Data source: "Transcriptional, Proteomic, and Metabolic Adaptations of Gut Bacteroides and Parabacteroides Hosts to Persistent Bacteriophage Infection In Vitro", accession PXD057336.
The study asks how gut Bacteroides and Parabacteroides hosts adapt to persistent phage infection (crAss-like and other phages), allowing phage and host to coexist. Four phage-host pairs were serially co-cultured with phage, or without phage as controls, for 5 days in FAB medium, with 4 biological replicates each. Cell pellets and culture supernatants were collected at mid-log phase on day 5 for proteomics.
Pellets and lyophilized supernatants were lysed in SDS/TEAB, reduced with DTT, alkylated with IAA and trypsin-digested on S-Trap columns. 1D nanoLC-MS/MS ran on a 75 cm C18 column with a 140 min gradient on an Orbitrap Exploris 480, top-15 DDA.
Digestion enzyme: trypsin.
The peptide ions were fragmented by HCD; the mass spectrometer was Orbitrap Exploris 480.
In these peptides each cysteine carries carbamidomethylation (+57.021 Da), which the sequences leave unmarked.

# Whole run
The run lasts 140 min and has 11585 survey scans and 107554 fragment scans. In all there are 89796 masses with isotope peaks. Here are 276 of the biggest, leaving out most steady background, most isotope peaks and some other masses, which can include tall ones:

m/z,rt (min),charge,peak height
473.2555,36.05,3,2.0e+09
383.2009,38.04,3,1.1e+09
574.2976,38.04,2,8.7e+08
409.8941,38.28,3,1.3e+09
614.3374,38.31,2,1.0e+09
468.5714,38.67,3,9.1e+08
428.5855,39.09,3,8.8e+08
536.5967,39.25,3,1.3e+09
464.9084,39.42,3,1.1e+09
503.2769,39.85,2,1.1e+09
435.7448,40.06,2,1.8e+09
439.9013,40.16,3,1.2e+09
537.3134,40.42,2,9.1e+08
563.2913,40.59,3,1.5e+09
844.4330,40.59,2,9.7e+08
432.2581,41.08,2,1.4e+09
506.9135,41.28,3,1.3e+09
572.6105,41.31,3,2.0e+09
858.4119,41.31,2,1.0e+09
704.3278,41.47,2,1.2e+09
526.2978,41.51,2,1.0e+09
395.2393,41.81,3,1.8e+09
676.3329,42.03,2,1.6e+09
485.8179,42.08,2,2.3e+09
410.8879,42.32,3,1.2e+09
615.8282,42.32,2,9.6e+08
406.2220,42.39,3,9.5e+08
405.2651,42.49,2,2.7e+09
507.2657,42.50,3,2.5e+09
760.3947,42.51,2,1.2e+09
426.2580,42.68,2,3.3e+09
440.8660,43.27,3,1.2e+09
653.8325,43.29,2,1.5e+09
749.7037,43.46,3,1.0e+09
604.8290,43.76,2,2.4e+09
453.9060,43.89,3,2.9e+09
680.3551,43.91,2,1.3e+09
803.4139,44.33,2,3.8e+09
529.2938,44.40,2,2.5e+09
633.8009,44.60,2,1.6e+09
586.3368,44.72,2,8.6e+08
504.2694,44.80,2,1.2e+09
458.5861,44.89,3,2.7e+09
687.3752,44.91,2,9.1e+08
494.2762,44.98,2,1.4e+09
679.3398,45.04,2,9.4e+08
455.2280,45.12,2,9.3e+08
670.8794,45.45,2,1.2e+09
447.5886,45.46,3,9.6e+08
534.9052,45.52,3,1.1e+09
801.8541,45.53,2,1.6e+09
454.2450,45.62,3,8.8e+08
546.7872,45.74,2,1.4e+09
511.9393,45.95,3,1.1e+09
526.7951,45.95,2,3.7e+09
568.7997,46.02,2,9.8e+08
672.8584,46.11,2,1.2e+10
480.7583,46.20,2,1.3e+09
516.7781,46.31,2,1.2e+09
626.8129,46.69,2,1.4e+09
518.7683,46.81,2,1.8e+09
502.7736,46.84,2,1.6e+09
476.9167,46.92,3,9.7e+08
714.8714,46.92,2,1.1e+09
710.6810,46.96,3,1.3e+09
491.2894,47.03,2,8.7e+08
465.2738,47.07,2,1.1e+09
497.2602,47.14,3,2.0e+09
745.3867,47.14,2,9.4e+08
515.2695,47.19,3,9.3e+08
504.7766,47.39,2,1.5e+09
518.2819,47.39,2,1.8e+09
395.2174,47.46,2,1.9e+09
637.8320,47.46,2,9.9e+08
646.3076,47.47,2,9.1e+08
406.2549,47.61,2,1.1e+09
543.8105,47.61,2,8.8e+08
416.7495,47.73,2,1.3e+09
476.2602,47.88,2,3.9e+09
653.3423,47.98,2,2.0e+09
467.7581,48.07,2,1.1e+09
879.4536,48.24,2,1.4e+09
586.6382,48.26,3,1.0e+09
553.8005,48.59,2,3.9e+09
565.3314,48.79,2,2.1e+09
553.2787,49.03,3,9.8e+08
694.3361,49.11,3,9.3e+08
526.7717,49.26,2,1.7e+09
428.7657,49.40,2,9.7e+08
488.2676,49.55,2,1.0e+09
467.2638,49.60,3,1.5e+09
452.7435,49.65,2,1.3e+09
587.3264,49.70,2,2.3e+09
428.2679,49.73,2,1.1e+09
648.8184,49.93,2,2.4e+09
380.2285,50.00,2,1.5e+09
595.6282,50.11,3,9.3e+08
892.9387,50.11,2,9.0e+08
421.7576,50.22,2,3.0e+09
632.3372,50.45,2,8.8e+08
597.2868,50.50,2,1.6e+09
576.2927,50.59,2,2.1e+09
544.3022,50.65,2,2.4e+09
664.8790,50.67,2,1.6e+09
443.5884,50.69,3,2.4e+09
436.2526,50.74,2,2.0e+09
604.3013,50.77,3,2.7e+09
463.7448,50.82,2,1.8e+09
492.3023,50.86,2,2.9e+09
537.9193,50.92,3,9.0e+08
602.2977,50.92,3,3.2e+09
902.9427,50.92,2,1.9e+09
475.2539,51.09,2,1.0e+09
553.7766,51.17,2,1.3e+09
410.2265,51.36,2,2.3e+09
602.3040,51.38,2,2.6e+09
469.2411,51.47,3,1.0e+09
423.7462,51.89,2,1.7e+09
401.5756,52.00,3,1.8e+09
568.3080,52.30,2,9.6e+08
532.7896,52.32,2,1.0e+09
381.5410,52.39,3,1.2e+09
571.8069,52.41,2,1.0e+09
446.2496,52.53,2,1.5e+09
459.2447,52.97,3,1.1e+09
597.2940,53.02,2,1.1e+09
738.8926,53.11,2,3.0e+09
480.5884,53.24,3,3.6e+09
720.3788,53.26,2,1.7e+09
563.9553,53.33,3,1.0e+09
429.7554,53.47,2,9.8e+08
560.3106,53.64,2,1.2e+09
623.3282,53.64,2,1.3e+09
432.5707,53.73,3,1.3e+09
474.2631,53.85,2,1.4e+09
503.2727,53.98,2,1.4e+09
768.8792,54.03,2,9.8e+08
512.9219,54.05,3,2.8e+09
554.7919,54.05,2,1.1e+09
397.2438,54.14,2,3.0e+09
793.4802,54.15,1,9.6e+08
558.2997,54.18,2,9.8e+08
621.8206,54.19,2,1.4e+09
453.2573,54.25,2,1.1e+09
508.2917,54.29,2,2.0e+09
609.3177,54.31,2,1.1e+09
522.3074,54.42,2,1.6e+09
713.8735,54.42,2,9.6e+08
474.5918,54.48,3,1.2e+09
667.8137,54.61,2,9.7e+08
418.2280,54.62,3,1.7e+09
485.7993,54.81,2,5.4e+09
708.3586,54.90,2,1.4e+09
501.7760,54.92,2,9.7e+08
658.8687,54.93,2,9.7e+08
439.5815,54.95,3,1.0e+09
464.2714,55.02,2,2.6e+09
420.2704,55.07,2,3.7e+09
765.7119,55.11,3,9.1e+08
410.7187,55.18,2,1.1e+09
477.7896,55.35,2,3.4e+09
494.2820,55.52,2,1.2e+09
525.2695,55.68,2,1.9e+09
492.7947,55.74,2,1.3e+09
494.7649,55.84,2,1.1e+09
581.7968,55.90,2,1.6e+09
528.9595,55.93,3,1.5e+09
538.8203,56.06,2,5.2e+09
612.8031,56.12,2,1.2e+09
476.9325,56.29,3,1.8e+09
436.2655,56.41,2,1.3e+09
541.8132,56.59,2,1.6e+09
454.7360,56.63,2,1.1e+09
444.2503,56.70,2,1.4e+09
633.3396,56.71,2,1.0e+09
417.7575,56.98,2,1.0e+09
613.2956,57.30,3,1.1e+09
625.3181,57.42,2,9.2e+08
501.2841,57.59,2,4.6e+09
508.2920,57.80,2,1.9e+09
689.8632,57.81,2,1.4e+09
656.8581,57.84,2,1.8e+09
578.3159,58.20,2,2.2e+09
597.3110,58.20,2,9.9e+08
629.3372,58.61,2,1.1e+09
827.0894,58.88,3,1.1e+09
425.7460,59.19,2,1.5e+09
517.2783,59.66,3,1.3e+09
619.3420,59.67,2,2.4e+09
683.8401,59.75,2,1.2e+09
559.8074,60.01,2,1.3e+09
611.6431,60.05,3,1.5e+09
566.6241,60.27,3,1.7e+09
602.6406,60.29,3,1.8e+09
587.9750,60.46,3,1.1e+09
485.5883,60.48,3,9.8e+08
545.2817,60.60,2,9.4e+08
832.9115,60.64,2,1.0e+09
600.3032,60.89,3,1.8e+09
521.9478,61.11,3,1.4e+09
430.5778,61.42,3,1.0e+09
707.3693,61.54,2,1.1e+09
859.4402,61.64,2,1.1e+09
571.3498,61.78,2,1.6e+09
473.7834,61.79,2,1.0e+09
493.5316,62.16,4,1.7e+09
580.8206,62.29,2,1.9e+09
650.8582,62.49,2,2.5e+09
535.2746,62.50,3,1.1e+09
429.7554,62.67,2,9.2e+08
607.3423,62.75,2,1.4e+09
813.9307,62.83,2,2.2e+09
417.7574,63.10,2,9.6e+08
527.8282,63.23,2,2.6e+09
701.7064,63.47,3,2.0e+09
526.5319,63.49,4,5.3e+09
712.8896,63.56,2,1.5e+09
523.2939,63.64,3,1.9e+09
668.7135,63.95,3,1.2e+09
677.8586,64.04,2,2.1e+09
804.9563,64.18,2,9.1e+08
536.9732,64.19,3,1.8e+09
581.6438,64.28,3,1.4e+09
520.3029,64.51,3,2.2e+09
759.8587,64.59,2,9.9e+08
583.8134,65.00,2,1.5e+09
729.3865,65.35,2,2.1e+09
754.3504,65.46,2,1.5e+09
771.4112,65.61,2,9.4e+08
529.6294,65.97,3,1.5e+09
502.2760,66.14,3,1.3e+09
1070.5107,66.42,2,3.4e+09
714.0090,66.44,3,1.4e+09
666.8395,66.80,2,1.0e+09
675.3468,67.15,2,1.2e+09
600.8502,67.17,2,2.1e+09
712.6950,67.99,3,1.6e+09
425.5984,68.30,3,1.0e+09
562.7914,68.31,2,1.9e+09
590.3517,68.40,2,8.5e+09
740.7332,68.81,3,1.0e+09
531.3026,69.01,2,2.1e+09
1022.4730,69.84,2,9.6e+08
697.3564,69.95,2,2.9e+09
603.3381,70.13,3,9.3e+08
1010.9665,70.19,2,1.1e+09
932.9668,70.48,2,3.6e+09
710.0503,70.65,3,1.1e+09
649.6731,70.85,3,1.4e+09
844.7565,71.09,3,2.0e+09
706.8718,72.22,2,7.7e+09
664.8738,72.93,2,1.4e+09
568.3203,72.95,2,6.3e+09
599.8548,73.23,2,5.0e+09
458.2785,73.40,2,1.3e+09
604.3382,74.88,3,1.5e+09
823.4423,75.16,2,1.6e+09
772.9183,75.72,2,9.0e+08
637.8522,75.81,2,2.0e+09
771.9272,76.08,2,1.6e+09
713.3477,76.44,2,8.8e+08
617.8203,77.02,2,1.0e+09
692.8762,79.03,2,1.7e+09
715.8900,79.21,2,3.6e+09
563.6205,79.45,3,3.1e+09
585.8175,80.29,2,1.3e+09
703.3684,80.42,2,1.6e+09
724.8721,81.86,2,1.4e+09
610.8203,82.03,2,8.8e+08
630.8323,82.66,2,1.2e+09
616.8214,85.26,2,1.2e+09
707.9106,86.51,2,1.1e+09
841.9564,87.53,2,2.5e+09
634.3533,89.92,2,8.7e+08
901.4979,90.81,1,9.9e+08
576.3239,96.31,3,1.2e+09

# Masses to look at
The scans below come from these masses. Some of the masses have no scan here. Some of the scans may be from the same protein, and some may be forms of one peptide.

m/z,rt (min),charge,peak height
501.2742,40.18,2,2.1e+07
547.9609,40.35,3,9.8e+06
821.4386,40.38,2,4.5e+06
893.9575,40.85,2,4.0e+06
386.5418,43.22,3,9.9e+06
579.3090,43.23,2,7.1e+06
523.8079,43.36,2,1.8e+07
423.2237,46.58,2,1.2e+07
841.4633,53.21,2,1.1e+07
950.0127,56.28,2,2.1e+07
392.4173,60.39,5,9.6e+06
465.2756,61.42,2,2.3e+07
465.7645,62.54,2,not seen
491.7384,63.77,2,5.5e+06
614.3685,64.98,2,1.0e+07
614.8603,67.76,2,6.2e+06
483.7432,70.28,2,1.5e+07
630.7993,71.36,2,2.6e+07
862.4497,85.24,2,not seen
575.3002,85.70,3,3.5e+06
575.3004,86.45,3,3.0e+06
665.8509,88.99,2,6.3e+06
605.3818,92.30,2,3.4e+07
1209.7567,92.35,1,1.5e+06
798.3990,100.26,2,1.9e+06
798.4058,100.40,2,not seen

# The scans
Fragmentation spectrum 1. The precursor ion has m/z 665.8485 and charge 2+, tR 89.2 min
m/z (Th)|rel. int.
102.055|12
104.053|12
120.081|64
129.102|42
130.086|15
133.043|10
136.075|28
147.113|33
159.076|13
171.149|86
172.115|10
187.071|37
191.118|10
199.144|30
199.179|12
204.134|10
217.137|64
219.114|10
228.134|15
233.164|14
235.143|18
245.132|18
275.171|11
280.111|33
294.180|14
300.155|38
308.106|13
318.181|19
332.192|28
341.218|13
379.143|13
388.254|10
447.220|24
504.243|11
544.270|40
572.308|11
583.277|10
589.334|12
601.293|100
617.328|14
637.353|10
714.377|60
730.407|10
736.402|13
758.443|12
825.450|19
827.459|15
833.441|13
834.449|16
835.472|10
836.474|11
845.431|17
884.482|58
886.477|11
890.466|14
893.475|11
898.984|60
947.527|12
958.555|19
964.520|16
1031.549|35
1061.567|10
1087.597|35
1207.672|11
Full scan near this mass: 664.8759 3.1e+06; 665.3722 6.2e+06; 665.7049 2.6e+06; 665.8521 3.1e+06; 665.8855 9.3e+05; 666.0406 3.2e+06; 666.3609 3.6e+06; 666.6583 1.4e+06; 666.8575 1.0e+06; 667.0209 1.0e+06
Assignment: GELFGIIGPDGAGK (confidence 0.70) or GEIFGLIGPDGAGK (confidence 0.10) or GELFGLIGPDGAGK (confidence 0.10)
The I/L forms fit the peaks equally well.
Marked peaks under the best match:
601.29	y7
120.08	imm(F)
714.38	y8
884.48	b9
129.10	y1-H2O
544.27	y6
300.16	b3
187.07	b2
1031.55	y11
147.11	y1
332.19	y4
447.22	b4
318.18	int. LFG
130.09	y1-NH3
827.46	y9
617.33	b6
341.22	int. GIIG
159.08	a2
589.33	a6
102.06	imm(E)
504.24	b5
275.17	y3
204.13	y2
730.41	b7
583.28	y7-H2O

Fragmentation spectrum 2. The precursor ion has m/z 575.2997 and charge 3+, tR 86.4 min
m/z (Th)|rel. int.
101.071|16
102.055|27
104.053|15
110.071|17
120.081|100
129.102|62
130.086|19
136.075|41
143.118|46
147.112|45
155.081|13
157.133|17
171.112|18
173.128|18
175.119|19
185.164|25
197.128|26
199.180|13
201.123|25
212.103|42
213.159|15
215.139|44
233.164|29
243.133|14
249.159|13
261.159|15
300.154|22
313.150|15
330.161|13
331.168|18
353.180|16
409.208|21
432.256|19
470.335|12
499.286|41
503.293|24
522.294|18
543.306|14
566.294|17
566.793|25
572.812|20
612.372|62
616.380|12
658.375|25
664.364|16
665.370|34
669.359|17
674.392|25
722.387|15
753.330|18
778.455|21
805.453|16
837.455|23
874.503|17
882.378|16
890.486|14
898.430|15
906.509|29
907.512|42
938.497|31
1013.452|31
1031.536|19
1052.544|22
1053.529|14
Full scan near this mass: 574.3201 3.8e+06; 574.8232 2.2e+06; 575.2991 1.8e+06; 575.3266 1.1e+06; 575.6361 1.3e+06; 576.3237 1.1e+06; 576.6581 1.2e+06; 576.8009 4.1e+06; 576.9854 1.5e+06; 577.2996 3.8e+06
Assignment: KAGELLVDNDFLFDK (confidence 0.99)
Marked peaks:
120.08	b3-H2O^2+
612.37	b6
129.10	y1-H2O
147.11	y1
499.29	b5
1013.45	y8
102.06	imm(E)
300.15	int. GEL
409.21	y3
130.09	y1-NH3
522.29	y4
669.36	y5
898.43	y7

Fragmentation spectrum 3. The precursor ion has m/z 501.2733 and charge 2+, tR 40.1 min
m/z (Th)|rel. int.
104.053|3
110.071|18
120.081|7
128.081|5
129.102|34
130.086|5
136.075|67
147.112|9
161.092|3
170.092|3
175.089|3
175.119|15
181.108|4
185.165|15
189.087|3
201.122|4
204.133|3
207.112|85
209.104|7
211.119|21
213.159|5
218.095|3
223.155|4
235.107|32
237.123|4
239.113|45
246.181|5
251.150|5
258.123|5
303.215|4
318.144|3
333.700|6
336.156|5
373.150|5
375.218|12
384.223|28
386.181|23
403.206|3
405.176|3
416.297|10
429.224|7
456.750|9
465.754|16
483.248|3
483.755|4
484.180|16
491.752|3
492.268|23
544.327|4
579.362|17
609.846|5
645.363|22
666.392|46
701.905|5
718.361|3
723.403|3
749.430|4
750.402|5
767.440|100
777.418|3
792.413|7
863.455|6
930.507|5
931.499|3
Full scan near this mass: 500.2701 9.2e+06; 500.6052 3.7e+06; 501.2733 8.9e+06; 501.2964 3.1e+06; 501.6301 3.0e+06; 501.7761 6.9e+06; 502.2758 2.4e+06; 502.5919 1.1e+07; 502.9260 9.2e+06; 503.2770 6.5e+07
Assignment: AYTSYLKR (confidence 0.99)
Marked peaks:
767.44	y6
207.11	a2
136.08	imm(Y)
666.39	y5
235.11	b2
384.22	y6^2+
492.27	p-H2O^2+
579.36	y4
465.75	y7^2+
175.12	y1
375.22	y6-H2O^2+
416.30	y3
456.75	y7-H2O^2+
333.70	y5^2+
336.16	b3
930.51	y7
303.22	y2
749.43	y6-H2O
405.18	b4-H2O
161.09	int. TS-CO
189.09	int. TS
318.14	b3-H2O

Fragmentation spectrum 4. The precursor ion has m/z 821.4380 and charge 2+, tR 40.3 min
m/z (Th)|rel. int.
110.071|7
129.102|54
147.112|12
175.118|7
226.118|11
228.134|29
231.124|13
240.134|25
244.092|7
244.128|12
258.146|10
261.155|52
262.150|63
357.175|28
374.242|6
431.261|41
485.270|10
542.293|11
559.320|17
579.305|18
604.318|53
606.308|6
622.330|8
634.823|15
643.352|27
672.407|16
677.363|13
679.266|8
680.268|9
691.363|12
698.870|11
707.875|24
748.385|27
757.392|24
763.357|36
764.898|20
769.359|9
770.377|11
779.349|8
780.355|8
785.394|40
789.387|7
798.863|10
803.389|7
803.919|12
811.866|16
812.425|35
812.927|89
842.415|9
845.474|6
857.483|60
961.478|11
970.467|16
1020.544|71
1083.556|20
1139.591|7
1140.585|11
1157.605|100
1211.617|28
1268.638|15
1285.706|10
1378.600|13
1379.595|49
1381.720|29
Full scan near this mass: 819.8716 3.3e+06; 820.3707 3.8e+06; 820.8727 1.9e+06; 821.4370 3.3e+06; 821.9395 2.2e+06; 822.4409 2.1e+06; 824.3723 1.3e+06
Assignment: LNEKHYGQLQGLNK (confidence 0.99)
Marked peaks:
1157.61	y10
812.93	p-NH3^2+
1020.54	y9
857.48	y8
129.10	y1-H2O
604.32	b5-H2O
261.16	y2
431.26	y4
785.39	b6
812.43	p-H2O^2+
228.13	b2
1381.72	b12
357.18	b3
1211.62	b10
643.35	y11^2+
748.39	b13^2+
240.13	int. EK-H2O
707.88	y12^2+
1083.56	b9
764.90	y13^2+
579.31	y10^2+
559.32	y5
672.41	y6
970.47	b8
634.82	b11^2+
1268.64	b11
244.13	y2-NH3
691.36	b12^2+
147.11	y1
1140.59	y10-NH3
698.87	y12-H2O^2+
485.27	b4
258.15	int. EK
1285.71	y11
842.42	b7
622.33	b5
244.09	int. NE
110.07	imm(H)
606.31	b10^2+
374.24	y3

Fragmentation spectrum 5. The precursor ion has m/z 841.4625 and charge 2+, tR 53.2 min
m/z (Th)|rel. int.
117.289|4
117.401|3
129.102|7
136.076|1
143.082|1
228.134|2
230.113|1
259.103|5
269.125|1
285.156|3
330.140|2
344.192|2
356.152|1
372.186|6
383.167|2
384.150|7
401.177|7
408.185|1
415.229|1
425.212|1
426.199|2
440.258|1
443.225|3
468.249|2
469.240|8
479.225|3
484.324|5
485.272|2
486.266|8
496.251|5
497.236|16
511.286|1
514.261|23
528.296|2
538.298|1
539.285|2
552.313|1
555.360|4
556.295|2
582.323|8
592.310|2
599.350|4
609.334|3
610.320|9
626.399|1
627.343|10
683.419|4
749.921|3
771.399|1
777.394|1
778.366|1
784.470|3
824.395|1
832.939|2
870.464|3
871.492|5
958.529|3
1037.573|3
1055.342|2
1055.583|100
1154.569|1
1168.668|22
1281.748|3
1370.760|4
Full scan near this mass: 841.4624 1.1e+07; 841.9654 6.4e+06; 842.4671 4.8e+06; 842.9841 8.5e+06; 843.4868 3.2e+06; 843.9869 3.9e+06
Assignment: NAGSLAIGLSVSTHNLK (confidence 0.60)
Marked peaks:
1055.58	y10
514.26	b6
1168.67	y11
497.24	b6-NH3
627.34	b7
610.32	b7-NH3
486.27	a6
129.10	y1-H2O
496.25	b6-H2O
599.35	a7
443.23	b5
1037.57	y10-H2O
609.33	b7-H2O
426.20	b5-NH3
228.13	int. NL
528.30	y10^2+
330.14	b4
425.21	b5-H2O
415.23	a5

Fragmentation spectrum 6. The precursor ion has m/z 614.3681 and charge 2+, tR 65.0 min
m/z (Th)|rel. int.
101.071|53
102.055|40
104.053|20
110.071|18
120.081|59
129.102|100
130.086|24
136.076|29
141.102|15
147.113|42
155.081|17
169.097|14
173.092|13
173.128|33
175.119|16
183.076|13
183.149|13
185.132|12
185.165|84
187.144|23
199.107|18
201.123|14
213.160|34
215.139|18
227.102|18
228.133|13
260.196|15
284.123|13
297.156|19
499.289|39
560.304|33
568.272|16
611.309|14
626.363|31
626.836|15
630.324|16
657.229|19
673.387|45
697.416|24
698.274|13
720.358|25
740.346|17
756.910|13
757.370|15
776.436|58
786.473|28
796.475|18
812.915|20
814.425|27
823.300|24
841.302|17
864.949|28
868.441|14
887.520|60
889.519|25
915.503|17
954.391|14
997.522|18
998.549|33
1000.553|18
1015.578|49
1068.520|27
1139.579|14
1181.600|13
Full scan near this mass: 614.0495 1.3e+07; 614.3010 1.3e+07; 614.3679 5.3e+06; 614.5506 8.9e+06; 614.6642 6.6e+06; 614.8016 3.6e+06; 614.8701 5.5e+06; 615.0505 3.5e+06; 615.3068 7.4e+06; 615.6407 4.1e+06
Assignment: IVQTLINGELK (confidence 0.99)
Marked peaks:
129.10	y1-H2O
185.17	a2
887.52	y8
101.07	imm(Q)
1015.58	y9
673.39	y6
147.11	y1
102.06	imm(E)
499.29	y9-H2O^2+
213.16	b2
998.55	y9-NH3
560.30	y5
786.47	y7
130.09	y1-NH3
260.20	y2
Likely also present: EAKEQENPAQFLAEKEAEYTK (4+, m/z 614.05): y6 740.35, y7 868.44, y9 1068.52, y10 1181.60

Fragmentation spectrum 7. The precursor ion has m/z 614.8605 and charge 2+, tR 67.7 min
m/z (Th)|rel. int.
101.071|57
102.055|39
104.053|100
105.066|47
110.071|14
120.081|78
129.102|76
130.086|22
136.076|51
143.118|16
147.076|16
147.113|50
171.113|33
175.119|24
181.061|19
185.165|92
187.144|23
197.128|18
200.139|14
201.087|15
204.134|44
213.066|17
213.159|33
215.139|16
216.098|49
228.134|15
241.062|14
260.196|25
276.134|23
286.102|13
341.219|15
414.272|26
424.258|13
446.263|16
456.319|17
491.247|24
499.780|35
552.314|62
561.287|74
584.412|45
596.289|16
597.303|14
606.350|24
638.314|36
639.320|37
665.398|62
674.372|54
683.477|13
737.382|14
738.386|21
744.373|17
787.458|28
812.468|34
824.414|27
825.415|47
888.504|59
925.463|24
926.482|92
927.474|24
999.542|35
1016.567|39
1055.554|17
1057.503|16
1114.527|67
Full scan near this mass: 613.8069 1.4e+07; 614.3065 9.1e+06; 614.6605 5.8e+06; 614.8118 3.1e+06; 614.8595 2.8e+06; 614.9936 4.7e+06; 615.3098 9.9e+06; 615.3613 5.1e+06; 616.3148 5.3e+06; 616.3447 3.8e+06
Compared with scan 6, this peptide measures about 0.98 Da heavier. Shared peaks include that scan's b2, y1 and y2. Moved by the same mass: that scan's y5 to 561.29, y6 to 674.37, y7 to 787.46, y8 to 888.50, y9 to 1016.57.
Assignment: IVQTLIN[Deamidated]GELK (confidence 0.99)
Marked peaks:
185.17	a2
129.10	y1-H2O
561.29	y5
888.50	y8
101.07	imm(Q)
674.37	y6
147.11	y1
1016.57	y9
102.06	imm(E)
499.78	y9-H2O^2+
999.54	y9-NH3
213.16	b2
787.46	y7
260.20	y2
606.35	p-NH3^2+
130.09	y1-NH3
446.26	y4
341.22	b3
424.26	b4-H2O

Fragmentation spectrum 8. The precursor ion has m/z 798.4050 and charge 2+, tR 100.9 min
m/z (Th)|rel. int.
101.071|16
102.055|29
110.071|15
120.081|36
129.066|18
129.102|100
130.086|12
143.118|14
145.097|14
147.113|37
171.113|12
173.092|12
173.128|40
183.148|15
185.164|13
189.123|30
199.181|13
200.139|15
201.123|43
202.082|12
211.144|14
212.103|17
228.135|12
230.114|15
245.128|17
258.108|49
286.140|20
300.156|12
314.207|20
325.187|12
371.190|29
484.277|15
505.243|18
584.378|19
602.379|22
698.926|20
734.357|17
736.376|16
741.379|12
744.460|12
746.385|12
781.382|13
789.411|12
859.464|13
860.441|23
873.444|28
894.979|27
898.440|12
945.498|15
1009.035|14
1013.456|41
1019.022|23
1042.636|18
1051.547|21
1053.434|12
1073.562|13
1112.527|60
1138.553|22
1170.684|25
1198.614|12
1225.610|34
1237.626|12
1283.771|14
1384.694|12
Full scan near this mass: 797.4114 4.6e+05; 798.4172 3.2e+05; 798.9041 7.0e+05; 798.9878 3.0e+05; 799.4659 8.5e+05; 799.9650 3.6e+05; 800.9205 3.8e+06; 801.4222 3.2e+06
Assignment: AGELLVDNDFLFDK (confidence 0.99)
Marked peaks:
129.10	y1-H2O
1112.53	y9
258.11	b3
1013.46	y8
147.11	y1
120.08	imm(F)
1225.61	y10
371.19	b4
102.06	imm(E)
129.07	b2
101.07	a2
230.11	a3
484.28	b5
300.16	int. GEL
130.09	y1-NH3

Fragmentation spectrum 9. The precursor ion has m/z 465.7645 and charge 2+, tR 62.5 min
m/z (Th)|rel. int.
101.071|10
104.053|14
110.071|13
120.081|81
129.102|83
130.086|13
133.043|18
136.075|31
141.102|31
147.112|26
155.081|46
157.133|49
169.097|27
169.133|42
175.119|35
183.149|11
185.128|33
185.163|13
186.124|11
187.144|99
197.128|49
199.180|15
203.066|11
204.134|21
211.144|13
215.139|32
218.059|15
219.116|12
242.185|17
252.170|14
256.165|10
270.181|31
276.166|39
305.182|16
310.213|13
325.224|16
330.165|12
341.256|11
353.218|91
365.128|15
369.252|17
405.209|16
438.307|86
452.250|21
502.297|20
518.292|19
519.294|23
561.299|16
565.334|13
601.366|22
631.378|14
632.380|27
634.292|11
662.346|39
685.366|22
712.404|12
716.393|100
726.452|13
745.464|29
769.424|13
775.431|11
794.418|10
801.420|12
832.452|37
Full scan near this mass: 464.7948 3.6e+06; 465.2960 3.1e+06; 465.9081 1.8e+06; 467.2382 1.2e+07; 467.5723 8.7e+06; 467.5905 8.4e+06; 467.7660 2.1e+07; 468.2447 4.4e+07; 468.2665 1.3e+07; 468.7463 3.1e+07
Assignment: TLDVVLDR (confidence 0.98)
Marked peaks:
716.39	y6
187.14	a2
197.13	b2-H2O
175.12	y1
215.14	b2
601.37	y5
502.30	y4
330.17	b3

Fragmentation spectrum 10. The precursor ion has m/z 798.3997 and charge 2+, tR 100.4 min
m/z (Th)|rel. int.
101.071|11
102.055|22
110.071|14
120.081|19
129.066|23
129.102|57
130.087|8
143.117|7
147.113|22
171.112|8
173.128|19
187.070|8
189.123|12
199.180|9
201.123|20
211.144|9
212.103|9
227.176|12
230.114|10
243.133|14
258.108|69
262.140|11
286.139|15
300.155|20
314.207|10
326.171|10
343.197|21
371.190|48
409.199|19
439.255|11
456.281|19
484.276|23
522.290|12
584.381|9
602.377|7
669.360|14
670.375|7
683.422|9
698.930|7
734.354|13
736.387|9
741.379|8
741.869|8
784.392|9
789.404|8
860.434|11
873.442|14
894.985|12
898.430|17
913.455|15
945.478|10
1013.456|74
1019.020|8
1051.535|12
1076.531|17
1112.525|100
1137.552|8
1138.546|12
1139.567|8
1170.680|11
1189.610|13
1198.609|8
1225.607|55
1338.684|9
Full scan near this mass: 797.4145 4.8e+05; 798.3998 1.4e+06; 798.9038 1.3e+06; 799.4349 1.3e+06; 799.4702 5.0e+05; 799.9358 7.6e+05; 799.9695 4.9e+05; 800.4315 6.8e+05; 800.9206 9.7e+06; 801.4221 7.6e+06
Same precursor as scan 8. Recurring here: scan 8's b2, b3, b4, b5, y1, y8, y9 and y10.
Assignment: AGELLVDNDFLFDK (confidence 0.99)
Marked peaks:
1112.53	y9
1013.46	y8
258.11	b3
129.10	y1-H2O
1225.61	y10
371.19	b4
484.28	b5
129.07	b2
147.11	y1
102.06	imm(E)
343.20	a4
300.16	int. GEL
456.28	a5
120.08	imm(F)
898.43	y7
243.13	int. EL
669.36	y5
522.29	y4
227.18	int. LL
262.14	y2
101.07	a2
230.11	a3
784.39	y6
1338.68	y11
199.18	int. LL-CO
130.09	y1-NH3
187.07	int. GE

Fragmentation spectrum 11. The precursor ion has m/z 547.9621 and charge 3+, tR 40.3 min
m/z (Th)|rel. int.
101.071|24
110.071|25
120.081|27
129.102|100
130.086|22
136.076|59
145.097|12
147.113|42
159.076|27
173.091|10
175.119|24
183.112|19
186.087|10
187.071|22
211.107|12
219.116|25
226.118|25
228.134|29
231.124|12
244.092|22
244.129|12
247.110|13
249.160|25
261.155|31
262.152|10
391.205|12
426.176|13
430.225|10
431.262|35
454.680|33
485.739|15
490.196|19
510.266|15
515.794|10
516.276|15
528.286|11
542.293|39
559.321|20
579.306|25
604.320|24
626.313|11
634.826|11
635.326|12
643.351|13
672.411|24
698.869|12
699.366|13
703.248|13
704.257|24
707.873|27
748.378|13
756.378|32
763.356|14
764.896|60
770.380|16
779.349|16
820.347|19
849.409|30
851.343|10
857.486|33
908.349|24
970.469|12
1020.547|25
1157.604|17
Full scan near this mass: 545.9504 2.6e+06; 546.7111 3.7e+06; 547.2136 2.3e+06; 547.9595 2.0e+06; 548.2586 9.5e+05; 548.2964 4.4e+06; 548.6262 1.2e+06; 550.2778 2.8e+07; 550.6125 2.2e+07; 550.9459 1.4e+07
Same neutral mass as scan 4, in a different charge state and at about the same time. Shared peaks include that scan's y6, y8, y9, y10, y10^2+, y11^2+, y12^2+ and y13^2+.
Assignment: LNEKHYGQLQGLNK (confidence 0.99)
Marked peaks:
129.10	y1-H2O
764.90	y13^2+
136.08	imm(Y)
147.11	y1
431.26	y4
857.49	y8
756.38	y13-NH3^2+
261.16	y2
228.13	b2
707.87	y12^2+
579.31	y10^2+
1020.55	y9
110.07	imm(H)
604.32	b5-H2O
672.41	y6
101.07	imm(Q)
244.09	int. NE
130.09	y1-NH3
559.32	y5
1157.60	y10
510.27	y13^3+
485.74	b8^2+
748.38	b13^2+
643.35	y11^2+
699.37	y12-NH3^2+
244.13	y2-NH3
970.47	b8
698.87	y12-H2O^2+
211.11	b2-NH3
635.33	b11^2+ M+1
634.83	b11^2+
626.31	b11-NH3^2+
186.09	int. GQ

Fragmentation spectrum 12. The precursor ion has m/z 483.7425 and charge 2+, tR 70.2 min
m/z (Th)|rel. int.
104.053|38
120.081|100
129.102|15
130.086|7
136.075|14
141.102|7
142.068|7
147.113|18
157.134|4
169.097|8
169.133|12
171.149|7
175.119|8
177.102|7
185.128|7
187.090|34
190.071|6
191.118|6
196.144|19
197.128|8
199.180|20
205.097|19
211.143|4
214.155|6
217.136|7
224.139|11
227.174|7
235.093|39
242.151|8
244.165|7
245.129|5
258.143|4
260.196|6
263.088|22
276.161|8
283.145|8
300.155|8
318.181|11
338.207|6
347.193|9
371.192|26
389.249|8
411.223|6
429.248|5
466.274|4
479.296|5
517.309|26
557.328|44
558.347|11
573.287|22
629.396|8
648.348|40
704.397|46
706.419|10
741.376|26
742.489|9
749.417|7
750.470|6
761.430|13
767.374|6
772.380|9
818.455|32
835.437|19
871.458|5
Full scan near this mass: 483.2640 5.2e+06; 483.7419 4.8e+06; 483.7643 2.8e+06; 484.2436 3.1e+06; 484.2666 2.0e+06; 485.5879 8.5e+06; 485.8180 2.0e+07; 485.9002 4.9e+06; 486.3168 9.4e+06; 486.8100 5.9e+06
Assignment: MMFPLAEK (confidence 0.99)
Marked peaks:
120.08	imm(F)
704.40	y6
557.33	y5
235.09	a2
104.05	imm(M)
263.09	b2
835.44	y7
147.11	y1
129.10	y1-H2O
347.19	y3
130.09	y1-NH3
411.22	int. PLAE
429.25	int. FPLA
258.14	y2-H2O
Likely also present: FGLMQITR (2+, m/z 483.26): y1 175.12, b2 205.10, b3 318.18, y3 389.25, y4 517.31, y5 648.35, y6 761.43, y7 818.46

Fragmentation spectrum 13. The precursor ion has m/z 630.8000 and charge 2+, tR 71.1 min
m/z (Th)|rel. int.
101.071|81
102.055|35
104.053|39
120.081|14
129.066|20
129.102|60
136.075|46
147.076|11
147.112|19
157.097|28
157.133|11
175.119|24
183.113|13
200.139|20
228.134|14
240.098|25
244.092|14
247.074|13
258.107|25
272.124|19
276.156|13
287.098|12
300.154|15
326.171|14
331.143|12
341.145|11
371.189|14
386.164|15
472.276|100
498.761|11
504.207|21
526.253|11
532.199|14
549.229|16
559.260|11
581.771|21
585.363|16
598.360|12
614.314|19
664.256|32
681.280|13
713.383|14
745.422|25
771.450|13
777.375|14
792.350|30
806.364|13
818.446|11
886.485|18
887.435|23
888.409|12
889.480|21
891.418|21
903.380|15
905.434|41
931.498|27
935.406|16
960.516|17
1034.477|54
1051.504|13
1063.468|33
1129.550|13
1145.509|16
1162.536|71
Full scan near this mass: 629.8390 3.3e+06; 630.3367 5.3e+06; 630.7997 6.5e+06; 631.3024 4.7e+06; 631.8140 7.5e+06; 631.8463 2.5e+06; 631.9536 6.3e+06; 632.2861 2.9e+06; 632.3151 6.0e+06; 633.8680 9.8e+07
Assignment: MDQDWIPVEK (confidence 0.99)
Marked peaks:
472.28	y4
101.07	imm(Q)
129.10	y1-H2O
104.05	imm(M)
102.06	imm(E)
147.11	y1
585.36	y5
276.16	y2
247.07	b2
1129.55	y9
498.76	y8-H2O^2+
Likely also present: ADLAADQLMIAK (2+, m/z 630.34): b3 300.15, b4 371.19, y7 818.45, y8 889.48, y9 960.52

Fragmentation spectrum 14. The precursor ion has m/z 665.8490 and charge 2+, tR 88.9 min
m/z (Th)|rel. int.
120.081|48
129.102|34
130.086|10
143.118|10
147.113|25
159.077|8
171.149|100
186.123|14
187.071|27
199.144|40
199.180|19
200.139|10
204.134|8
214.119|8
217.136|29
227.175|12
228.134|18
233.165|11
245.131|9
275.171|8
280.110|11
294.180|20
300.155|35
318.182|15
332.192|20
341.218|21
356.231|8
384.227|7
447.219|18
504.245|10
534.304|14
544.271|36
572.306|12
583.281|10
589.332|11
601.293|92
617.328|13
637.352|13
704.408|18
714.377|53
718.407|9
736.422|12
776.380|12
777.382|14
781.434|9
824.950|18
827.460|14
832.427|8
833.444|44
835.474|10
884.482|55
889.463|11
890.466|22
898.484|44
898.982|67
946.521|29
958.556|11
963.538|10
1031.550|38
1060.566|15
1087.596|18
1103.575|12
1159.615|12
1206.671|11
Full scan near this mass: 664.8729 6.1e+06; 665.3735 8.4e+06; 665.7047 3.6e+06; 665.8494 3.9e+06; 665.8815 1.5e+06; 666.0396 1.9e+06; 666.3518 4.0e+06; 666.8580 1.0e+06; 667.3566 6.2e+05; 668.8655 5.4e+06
Assignment: GELFGIIGPDGAGK (confidence 0.70) or GEIFGLIGPDGAGK (confidence 0.10) or GELFGLIGPDGAGK (confidence 0.10)
The I/L forms fit the peaks equally well.
Marked peaks under the best match:
601.29	y7
884.48	b9
714.38	y8
120.08	imm(F)
1031.55	y11
544.27	y6
300.16	b3
129.10	y1-H2O
187.07	b2
147.11	y1
341.22	int. GIIG
332.19	y4
447.22	b4
318.18	int. LFG
186.12	y2-H2O
827.46	y9
617.33	b6
589.33	a6
130.09	y1-NH3
504.25	b5
583.28	y7-H2O
159.08	a2
275.17	y3
204.13	y2
Likely also present: VVFSNLQDKQVVTELFK (3+, m/z 665.37): b2 199.14, y2 294.18, y5 637.35, y6 736.42, b10 1159.62, y10 1206.67

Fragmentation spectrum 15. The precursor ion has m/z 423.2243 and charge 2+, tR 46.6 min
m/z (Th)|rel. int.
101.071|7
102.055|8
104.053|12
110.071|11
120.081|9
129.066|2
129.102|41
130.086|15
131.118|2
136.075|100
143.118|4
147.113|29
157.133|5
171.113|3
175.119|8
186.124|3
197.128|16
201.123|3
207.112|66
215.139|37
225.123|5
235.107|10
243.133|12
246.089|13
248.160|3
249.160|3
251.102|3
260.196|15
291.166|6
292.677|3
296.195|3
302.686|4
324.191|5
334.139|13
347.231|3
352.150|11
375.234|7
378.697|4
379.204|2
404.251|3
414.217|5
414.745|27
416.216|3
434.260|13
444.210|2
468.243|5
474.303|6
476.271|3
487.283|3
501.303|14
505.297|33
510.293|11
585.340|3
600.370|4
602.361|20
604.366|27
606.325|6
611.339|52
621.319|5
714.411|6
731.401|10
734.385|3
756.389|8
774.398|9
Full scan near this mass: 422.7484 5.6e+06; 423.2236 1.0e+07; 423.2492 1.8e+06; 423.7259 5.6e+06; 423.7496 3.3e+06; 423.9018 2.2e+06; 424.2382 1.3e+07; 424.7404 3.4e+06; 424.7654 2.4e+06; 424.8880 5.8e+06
Against scan 3, the neutral mass is about 156.10 Da lighter. Recurring here: scan 3's b2. Shifted by that mass: scan 3's y2 to 147.11 (y1 here), y3 to 260.20 (y2 here), y5 to 510.29 (y4 here), y6 to 611.34 (y5 here), y7 to 774.40 (y6 here).
Assignment: AYTSYLK (confidence 0.98)
Marked peaks:
136.08	imm(Y)
207.11	a2
611.34	y5
129.10	y1-H2O
147.11	y1
130.09	y1-NH3
260.20	y2
334.14	int. YTS-H2O
510.29	y4
352.15	int. YTS
235.11	b2
774.40	y6
756.39	y6-H2O
414.22	p-H2O^2+
378.70	y6-H2O^2+
251.10	int. SY

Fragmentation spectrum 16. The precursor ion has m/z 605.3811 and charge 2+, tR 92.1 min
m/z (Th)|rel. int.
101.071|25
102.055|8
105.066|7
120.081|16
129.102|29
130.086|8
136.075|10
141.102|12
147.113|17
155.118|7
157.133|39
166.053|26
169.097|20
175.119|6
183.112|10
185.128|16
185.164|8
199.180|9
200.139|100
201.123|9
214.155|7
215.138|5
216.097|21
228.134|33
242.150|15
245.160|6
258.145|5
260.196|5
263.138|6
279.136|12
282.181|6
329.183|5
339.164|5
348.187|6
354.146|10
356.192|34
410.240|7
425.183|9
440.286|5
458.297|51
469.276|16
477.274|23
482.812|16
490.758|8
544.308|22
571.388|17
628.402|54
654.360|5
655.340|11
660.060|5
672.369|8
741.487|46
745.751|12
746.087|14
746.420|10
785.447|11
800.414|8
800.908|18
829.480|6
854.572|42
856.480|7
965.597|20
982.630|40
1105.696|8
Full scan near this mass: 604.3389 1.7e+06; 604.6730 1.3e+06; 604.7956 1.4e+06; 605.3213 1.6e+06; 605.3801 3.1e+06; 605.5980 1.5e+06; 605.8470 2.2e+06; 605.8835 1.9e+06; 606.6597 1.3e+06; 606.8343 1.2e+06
Assignment: NIQLIGLPTLK (confidence 0.99)
Marked peaks:
200.14	a2
628.40	y6
458.30	y4
741.49	y7
854.57	y8
982.63	y9
356.19	b3
228.13	b2
129.10	y1-H2O
101.07	imm(Q)
965.60	y9-NH3
147.11	y1
469.28	b4
482.81	y9-H2O^2+
242.15	int. IQ
130.09	y1-NH3
214.16	int. IQ-CO
440.29	y4-H2O
339.16	b3-NH3
215.14	int. TL
260.20	y2

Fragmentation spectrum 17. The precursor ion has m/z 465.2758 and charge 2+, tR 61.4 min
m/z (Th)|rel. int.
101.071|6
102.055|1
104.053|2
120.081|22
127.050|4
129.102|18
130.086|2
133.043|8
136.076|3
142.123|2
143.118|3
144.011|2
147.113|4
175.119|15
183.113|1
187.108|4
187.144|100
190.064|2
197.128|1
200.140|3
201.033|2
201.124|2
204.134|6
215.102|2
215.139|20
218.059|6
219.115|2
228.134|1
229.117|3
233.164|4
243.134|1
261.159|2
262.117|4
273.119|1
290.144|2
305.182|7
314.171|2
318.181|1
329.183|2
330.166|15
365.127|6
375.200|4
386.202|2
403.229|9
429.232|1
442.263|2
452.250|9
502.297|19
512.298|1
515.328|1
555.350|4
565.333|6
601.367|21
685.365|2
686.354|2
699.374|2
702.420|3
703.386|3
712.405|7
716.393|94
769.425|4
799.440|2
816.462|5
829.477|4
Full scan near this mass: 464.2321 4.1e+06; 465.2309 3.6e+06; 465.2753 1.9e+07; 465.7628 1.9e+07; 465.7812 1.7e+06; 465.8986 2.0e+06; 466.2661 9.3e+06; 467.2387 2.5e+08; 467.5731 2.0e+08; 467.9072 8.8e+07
Assignment: TLNVVLDR (confidence 0.90)
Marked peaks:
187.14	a2
601.37	y5
215.14	b2
502.30	y4
175.12	y1
403.23	y3
290.14	y2
329.18	b3
386.20	y3-NH3
197.13	b2-H2O
273.12	y2-NH3

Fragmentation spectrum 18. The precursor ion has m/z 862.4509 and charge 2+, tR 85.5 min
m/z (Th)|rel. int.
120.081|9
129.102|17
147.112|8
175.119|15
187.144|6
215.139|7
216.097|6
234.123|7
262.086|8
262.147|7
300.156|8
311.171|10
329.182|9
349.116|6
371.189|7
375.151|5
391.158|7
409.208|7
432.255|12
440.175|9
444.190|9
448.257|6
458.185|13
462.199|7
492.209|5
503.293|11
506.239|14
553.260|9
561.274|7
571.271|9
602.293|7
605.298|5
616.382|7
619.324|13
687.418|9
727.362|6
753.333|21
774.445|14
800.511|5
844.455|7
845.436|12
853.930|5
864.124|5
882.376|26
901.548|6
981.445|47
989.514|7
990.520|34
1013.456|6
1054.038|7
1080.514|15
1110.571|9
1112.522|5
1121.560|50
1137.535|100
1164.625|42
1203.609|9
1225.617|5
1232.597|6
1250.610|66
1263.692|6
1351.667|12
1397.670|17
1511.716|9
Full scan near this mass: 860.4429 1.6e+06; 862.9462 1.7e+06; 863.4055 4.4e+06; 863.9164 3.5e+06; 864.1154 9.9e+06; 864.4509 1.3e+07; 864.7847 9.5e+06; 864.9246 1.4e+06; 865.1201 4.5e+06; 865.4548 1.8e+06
The same neutral mass as scan 2, in a different charge state. Recurring here: scan 2's y1, y3 and y8.
Assignment: KAGELLVDNDFLFDK (confidence 0.85)
Marked peaks:
129.10	y1-H2O
120.08	imm(F)
147.11	y1
409.21	y3
1013.46	y8
1112.52	y9
853.93	p-NH3^2+
1225.62	y10
Likely also present: GTDTTIGVVEGMQFDR (2+, m/z 863.41): y1 175.12, b4 375.15, y6 753.33, y7 882.38, y8 981.45, y9 1080.51, y10 1137.54, y11 1250.61, y12 1351.67

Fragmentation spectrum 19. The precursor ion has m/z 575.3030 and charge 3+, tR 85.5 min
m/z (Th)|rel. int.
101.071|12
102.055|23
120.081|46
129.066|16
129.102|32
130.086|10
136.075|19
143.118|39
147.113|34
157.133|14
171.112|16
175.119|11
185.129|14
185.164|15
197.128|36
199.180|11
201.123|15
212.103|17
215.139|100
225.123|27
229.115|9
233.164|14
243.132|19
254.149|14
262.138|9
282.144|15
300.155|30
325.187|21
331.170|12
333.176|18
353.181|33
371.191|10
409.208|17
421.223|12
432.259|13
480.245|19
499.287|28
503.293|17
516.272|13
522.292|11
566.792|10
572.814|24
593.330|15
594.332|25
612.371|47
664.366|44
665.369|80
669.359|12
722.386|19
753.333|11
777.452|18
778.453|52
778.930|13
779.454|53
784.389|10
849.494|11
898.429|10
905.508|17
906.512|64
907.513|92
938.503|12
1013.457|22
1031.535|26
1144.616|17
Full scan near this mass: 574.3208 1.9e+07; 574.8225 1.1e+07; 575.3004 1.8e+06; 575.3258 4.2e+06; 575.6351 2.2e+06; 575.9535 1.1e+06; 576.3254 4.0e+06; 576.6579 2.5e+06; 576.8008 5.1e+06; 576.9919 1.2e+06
The same neutral mass as scan 18, at another charge and at about the same time. Recurring here: scan 18's y1, y3 and y8.
Assignment: KAGELLVDNDFLFDK (confidence 0.99)
Marked peaks:
612.37	b6
120.08	b3-H2O^2+
147.11	y1
129.10	y1-H2O
499.29	b5
102.06	imm(E)
1013.46	y8
409.21	y3
669.36	y5
522.29	y4
898.43	y7
784.39	y6
130.09	y1-NH3
262.14	y2
Likely also present: ELGAIALFGEK (2+, m/z 574.32): b2 243.13, b3 300.16, y3 333.18, b4 371.19, y4 480.25, y5 593.33, y6 664.37, y7 777.45, y9 905.51

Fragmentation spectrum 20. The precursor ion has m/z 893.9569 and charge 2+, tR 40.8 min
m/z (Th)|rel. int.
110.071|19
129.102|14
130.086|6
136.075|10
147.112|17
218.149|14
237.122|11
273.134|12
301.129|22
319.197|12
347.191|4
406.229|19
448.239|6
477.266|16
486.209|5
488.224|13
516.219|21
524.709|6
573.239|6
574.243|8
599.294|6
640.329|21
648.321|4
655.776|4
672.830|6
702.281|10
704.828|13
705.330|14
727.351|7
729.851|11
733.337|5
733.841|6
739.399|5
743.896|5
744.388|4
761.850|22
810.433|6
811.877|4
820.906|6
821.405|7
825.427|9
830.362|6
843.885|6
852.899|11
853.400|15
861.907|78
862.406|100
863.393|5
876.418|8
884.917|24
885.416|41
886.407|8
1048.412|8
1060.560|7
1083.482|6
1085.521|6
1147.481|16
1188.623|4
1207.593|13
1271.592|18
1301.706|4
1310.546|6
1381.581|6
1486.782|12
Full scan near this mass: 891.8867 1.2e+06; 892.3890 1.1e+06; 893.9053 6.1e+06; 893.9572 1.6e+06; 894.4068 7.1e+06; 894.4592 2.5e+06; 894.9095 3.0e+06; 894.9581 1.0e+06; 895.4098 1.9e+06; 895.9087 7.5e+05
Assignment: HYGQLQGLNKAETAEK (confidence 0.98)
Marked peaks:
301.13	b2
110.07	imm(H)
147.11	y1
129.10	y1-H2O
1486.78	y14
273.13	a2
136.08	imm(Y)
825.43	y15^2+
1060.56	y10
727.35	b6
821.41	b15^2+ M+1
448.24	y4
599.29	b5
130.09	y1-NH3
820.91	b15^2+
486.21	b4
743.90	y14^2+
1188.62	y11
347.19	y3
648.32	y6
1301.71	y12
Likely also present: TYGGHGEQM[Oxidation]AVYASTAK (2+, m/z 893.91): y2 218.15, y3 319.20, y4 406.23, y5 477.27, b5 516.22, b6 573.24, y6 640.33, b7 702.28, y7 739.40, y8 810.43, b10 1048.41, y10 1085.52, b11 1147.48, y12 1271.59, b12 1310.55, b13 1381.58

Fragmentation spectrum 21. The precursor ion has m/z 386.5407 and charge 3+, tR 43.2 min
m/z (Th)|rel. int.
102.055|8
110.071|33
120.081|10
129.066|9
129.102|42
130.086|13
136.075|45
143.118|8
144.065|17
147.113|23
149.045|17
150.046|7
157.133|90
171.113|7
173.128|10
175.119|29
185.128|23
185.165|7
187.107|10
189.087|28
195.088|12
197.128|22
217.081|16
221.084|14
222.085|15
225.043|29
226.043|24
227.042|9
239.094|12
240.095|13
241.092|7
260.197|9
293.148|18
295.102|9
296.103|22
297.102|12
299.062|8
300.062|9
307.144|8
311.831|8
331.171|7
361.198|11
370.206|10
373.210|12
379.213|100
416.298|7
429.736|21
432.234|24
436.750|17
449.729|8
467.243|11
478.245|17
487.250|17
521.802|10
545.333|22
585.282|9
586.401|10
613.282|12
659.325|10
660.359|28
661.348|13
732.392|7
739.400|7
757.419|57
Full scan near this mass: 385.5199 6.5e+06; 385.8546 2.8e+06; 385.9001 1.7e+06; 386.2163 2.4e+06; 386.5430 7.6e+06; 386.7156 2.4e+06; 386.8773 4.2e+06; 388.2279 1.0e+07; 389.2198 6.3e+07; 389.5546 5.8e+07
Assignment: ALDTPDELKR (confidence 0.90)
Marked peaks:
379.21	y6^2+
157.13	a2
757.42	y6
175.12	y1
185.13	b2
429.74	y7^2+
487.25	y8^2+
478.25	y8-H2O^2+
613.28	b6
370.21	y6-H2O^2+
102.06	imm(E)
416.30	y3

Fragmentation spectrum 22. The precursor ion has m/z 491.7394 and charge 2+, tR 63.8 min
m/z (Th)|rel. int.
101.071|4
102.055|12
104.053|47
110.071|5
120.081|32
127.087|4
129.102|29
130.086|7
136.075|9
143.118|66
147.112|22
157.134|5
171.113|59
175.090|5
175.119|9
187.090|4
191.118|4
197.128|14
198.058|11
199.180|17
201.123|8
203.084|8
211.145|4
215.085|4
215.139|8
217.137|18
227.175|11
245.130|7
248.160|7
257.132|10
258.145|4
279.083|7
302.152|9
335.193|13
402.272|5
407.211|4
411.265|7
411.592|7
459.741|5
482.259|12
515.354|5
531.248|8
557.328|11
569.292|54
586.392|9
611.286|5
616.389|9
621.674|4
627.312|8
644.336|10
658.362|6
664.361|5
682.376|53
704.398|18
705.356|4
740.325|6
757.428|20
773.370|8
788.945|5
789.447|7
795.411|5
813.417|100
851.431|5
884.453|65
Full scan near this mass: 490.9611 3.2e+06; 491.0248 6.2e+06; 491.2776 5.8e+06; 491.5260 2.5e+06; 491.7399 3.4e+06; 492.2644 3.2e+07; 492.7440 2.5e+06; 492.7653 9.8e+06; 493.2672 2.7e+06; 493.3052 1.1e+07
Against scan 12, the neutral mass is about 15.99 Da heavier. Recurring here: scan 12's y1, y5 and y6. Shifted by that mass: that scan's b2 to 279.08, y7 to 851.43.
Assignment: MM[Oxidation]FPLAEK (confidence 0.90) or M[Oxidation]MFPLAEK (confidence 0.10)
Positional isomers that this scan does not fully resolve.
Marked peaks under the best match:
104.05	imm(M)
120.08	imm(F)
129.10	y1-H2O
147.11	y1
704.40	y6
102.06	imm(E)
557.33	y5
130.09	y1-NH3
279.08	b2
459.74	p-CH4SO^2+
851.43	y7
215.09	b2-CH4SO
258.15	y2-H2O
Likely also present: VAMLSFSTK (2+, m/z 492.26): b2 171.11, y2 248.16, b3 302.15, y3 335.19, y4 482.26, y5 569.29, y6 682.38, y7 813.42, y8 884.45

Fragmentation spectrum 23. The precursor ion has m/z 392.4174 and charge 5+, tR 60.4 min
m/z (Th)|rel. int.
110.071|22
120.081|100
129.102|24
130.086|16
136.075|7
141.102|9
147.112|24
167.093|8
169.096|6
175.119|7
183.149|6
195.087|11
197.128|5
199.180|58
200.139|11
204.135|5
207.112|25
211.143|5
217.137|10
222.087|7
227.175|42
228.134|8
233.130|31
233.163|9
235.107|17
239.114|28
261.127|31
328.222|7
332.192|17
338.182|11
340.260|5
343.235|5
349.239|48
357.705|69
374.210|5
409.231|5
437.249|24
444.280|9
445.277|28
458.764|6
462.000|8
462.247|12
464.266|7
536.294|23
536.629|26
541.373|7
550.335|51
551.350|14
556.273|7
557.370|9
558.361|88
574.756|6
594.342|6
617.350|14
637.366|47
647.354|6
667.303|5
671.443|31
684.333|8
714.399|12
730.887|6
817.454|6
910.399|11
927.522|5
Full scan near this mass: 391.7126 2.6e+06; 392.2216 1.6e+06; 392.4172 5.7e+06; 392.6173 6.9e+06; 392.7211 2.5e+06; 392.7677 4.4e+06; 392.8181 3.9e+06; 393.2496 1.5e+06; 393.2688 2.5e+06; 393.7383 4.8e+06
Assignment: ITHPNAHFIDDIRPLAK (confidence 0.90)
Marked peaks:
120.08	imm(F)
349.24	y6^2+
536.63	y14^3+ M+1
129.10	y1-H2O
147.11	y1
536.29	y14^3+
110.07	imm(H)
130.09	y1-NH3
200.14	y2-H2O
233.16	y6^3+
464.27	y8^2+
594.34	y10^2+
197.13	b2-H2O
927.52	y8

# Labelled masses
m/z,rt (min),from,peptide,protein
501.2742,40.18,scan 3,AYTSYLKR,gpmA (or a close relative)
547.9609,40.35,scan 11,LNEKHYGQLQGLNK,gpmA
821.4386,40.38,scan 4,LNEKHYGQLQGLNK,gpmA
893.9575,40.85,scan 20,HYGQLQGLNKAETAEK,gpmA
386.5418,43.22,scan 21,ALDTPDELKR,ABC transporter ATP-binding protein (A0AAQ0RTZ2)
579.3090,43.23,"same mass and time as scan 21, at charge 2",ALDTPDELKR,ABC transporter ATP-binding protein (A0AAQ0RTZ2)
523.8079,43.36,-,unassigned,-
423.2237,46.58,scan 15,AYTSYLK,gpmA (or a close relative)
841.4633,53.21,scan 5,NAGSLAIGLSVSTHNLK (uncertain),-
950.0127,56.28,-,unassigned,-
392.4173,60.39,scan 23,ITHPNAHFIDDIRPLAK,tsaB
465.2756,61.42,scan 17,TLNVVLDR,a variant or close relative of gpmA
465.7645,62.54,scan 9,TLDVVLDR,gpmA
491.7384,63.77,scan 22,MM[Oxidation]FPLAEK (site uncertain),tsaB
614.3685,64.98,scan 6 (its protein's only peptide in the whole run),IVQTLINGELK,"UDP-2,3-diacetamido-2,3-dideoxy-D-glucuronate 2-epimerase (A0A6N2SLC3) (rests on one peptide)"
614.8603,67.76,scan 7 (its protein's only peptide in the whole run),IVQTLIN[Deamidated]GELK,"UDP-2,3-diacetamido-2,3-dideoxy-D-glucuronate 2-epimerase (A0A6N2SLC3) (rests on one peptide)"
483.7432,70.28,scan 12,MMFPLAEK,tsaB
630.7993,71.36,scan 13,MDQDWIPVEK,gpmA
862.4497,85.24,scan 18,KAGELLVDNDFLFDK,gpmA
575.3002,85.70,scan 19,KAGELLVDNDFLFDK,gpmA
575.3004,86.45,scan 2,KAGELLVDNDFLFDK,gpmA
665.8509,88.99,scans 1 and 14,GELFGIIGPDGAGK (I or L uncertain),ABC transporter ATP-binding protein (A0AAQ0RTZ2)
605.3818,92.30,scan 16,NIQLIGLPTLK,tsaB
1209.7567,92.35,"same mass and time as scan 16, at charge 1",NIQLIGLPTLK,tsaB
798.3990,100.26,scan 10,AGELLVDNDFLFDK,gpmA
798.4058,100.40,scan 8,AGELLVDNDFLFDK,gpmA

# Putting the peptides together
- Scans 1, 14 and 21: 2 peptides of ABC transporter ATP-binding protein (DWX27_05745, A0AAQ0RTZ2, Bacteroides intestinalis). These scans cover residues 30-43 and 454-463 of its 486 residues.
- Scans 2, 3, 4, 8, 9, 10, 11, 13, 15, 17, 18, 19 and 20: 9 peptides of 2,3-bisphosphoglycerate-dependent phosphoglycerate mutase (gpmA, A0A3E4L1F6, Bacteroides intestinalis) or of its close relatives.
- Scans 12, 16, 22 and 23: 3 peptides of tRNA (Adenosine(37)-N6)-threonylcarbamoyltransferase complex dimerization subunit type 1 TsaB (tsaB, A0AAQ0LL69, Bacteroides intestinalis). These scans cover residues 88-98 and 176-200 of its 230 residues.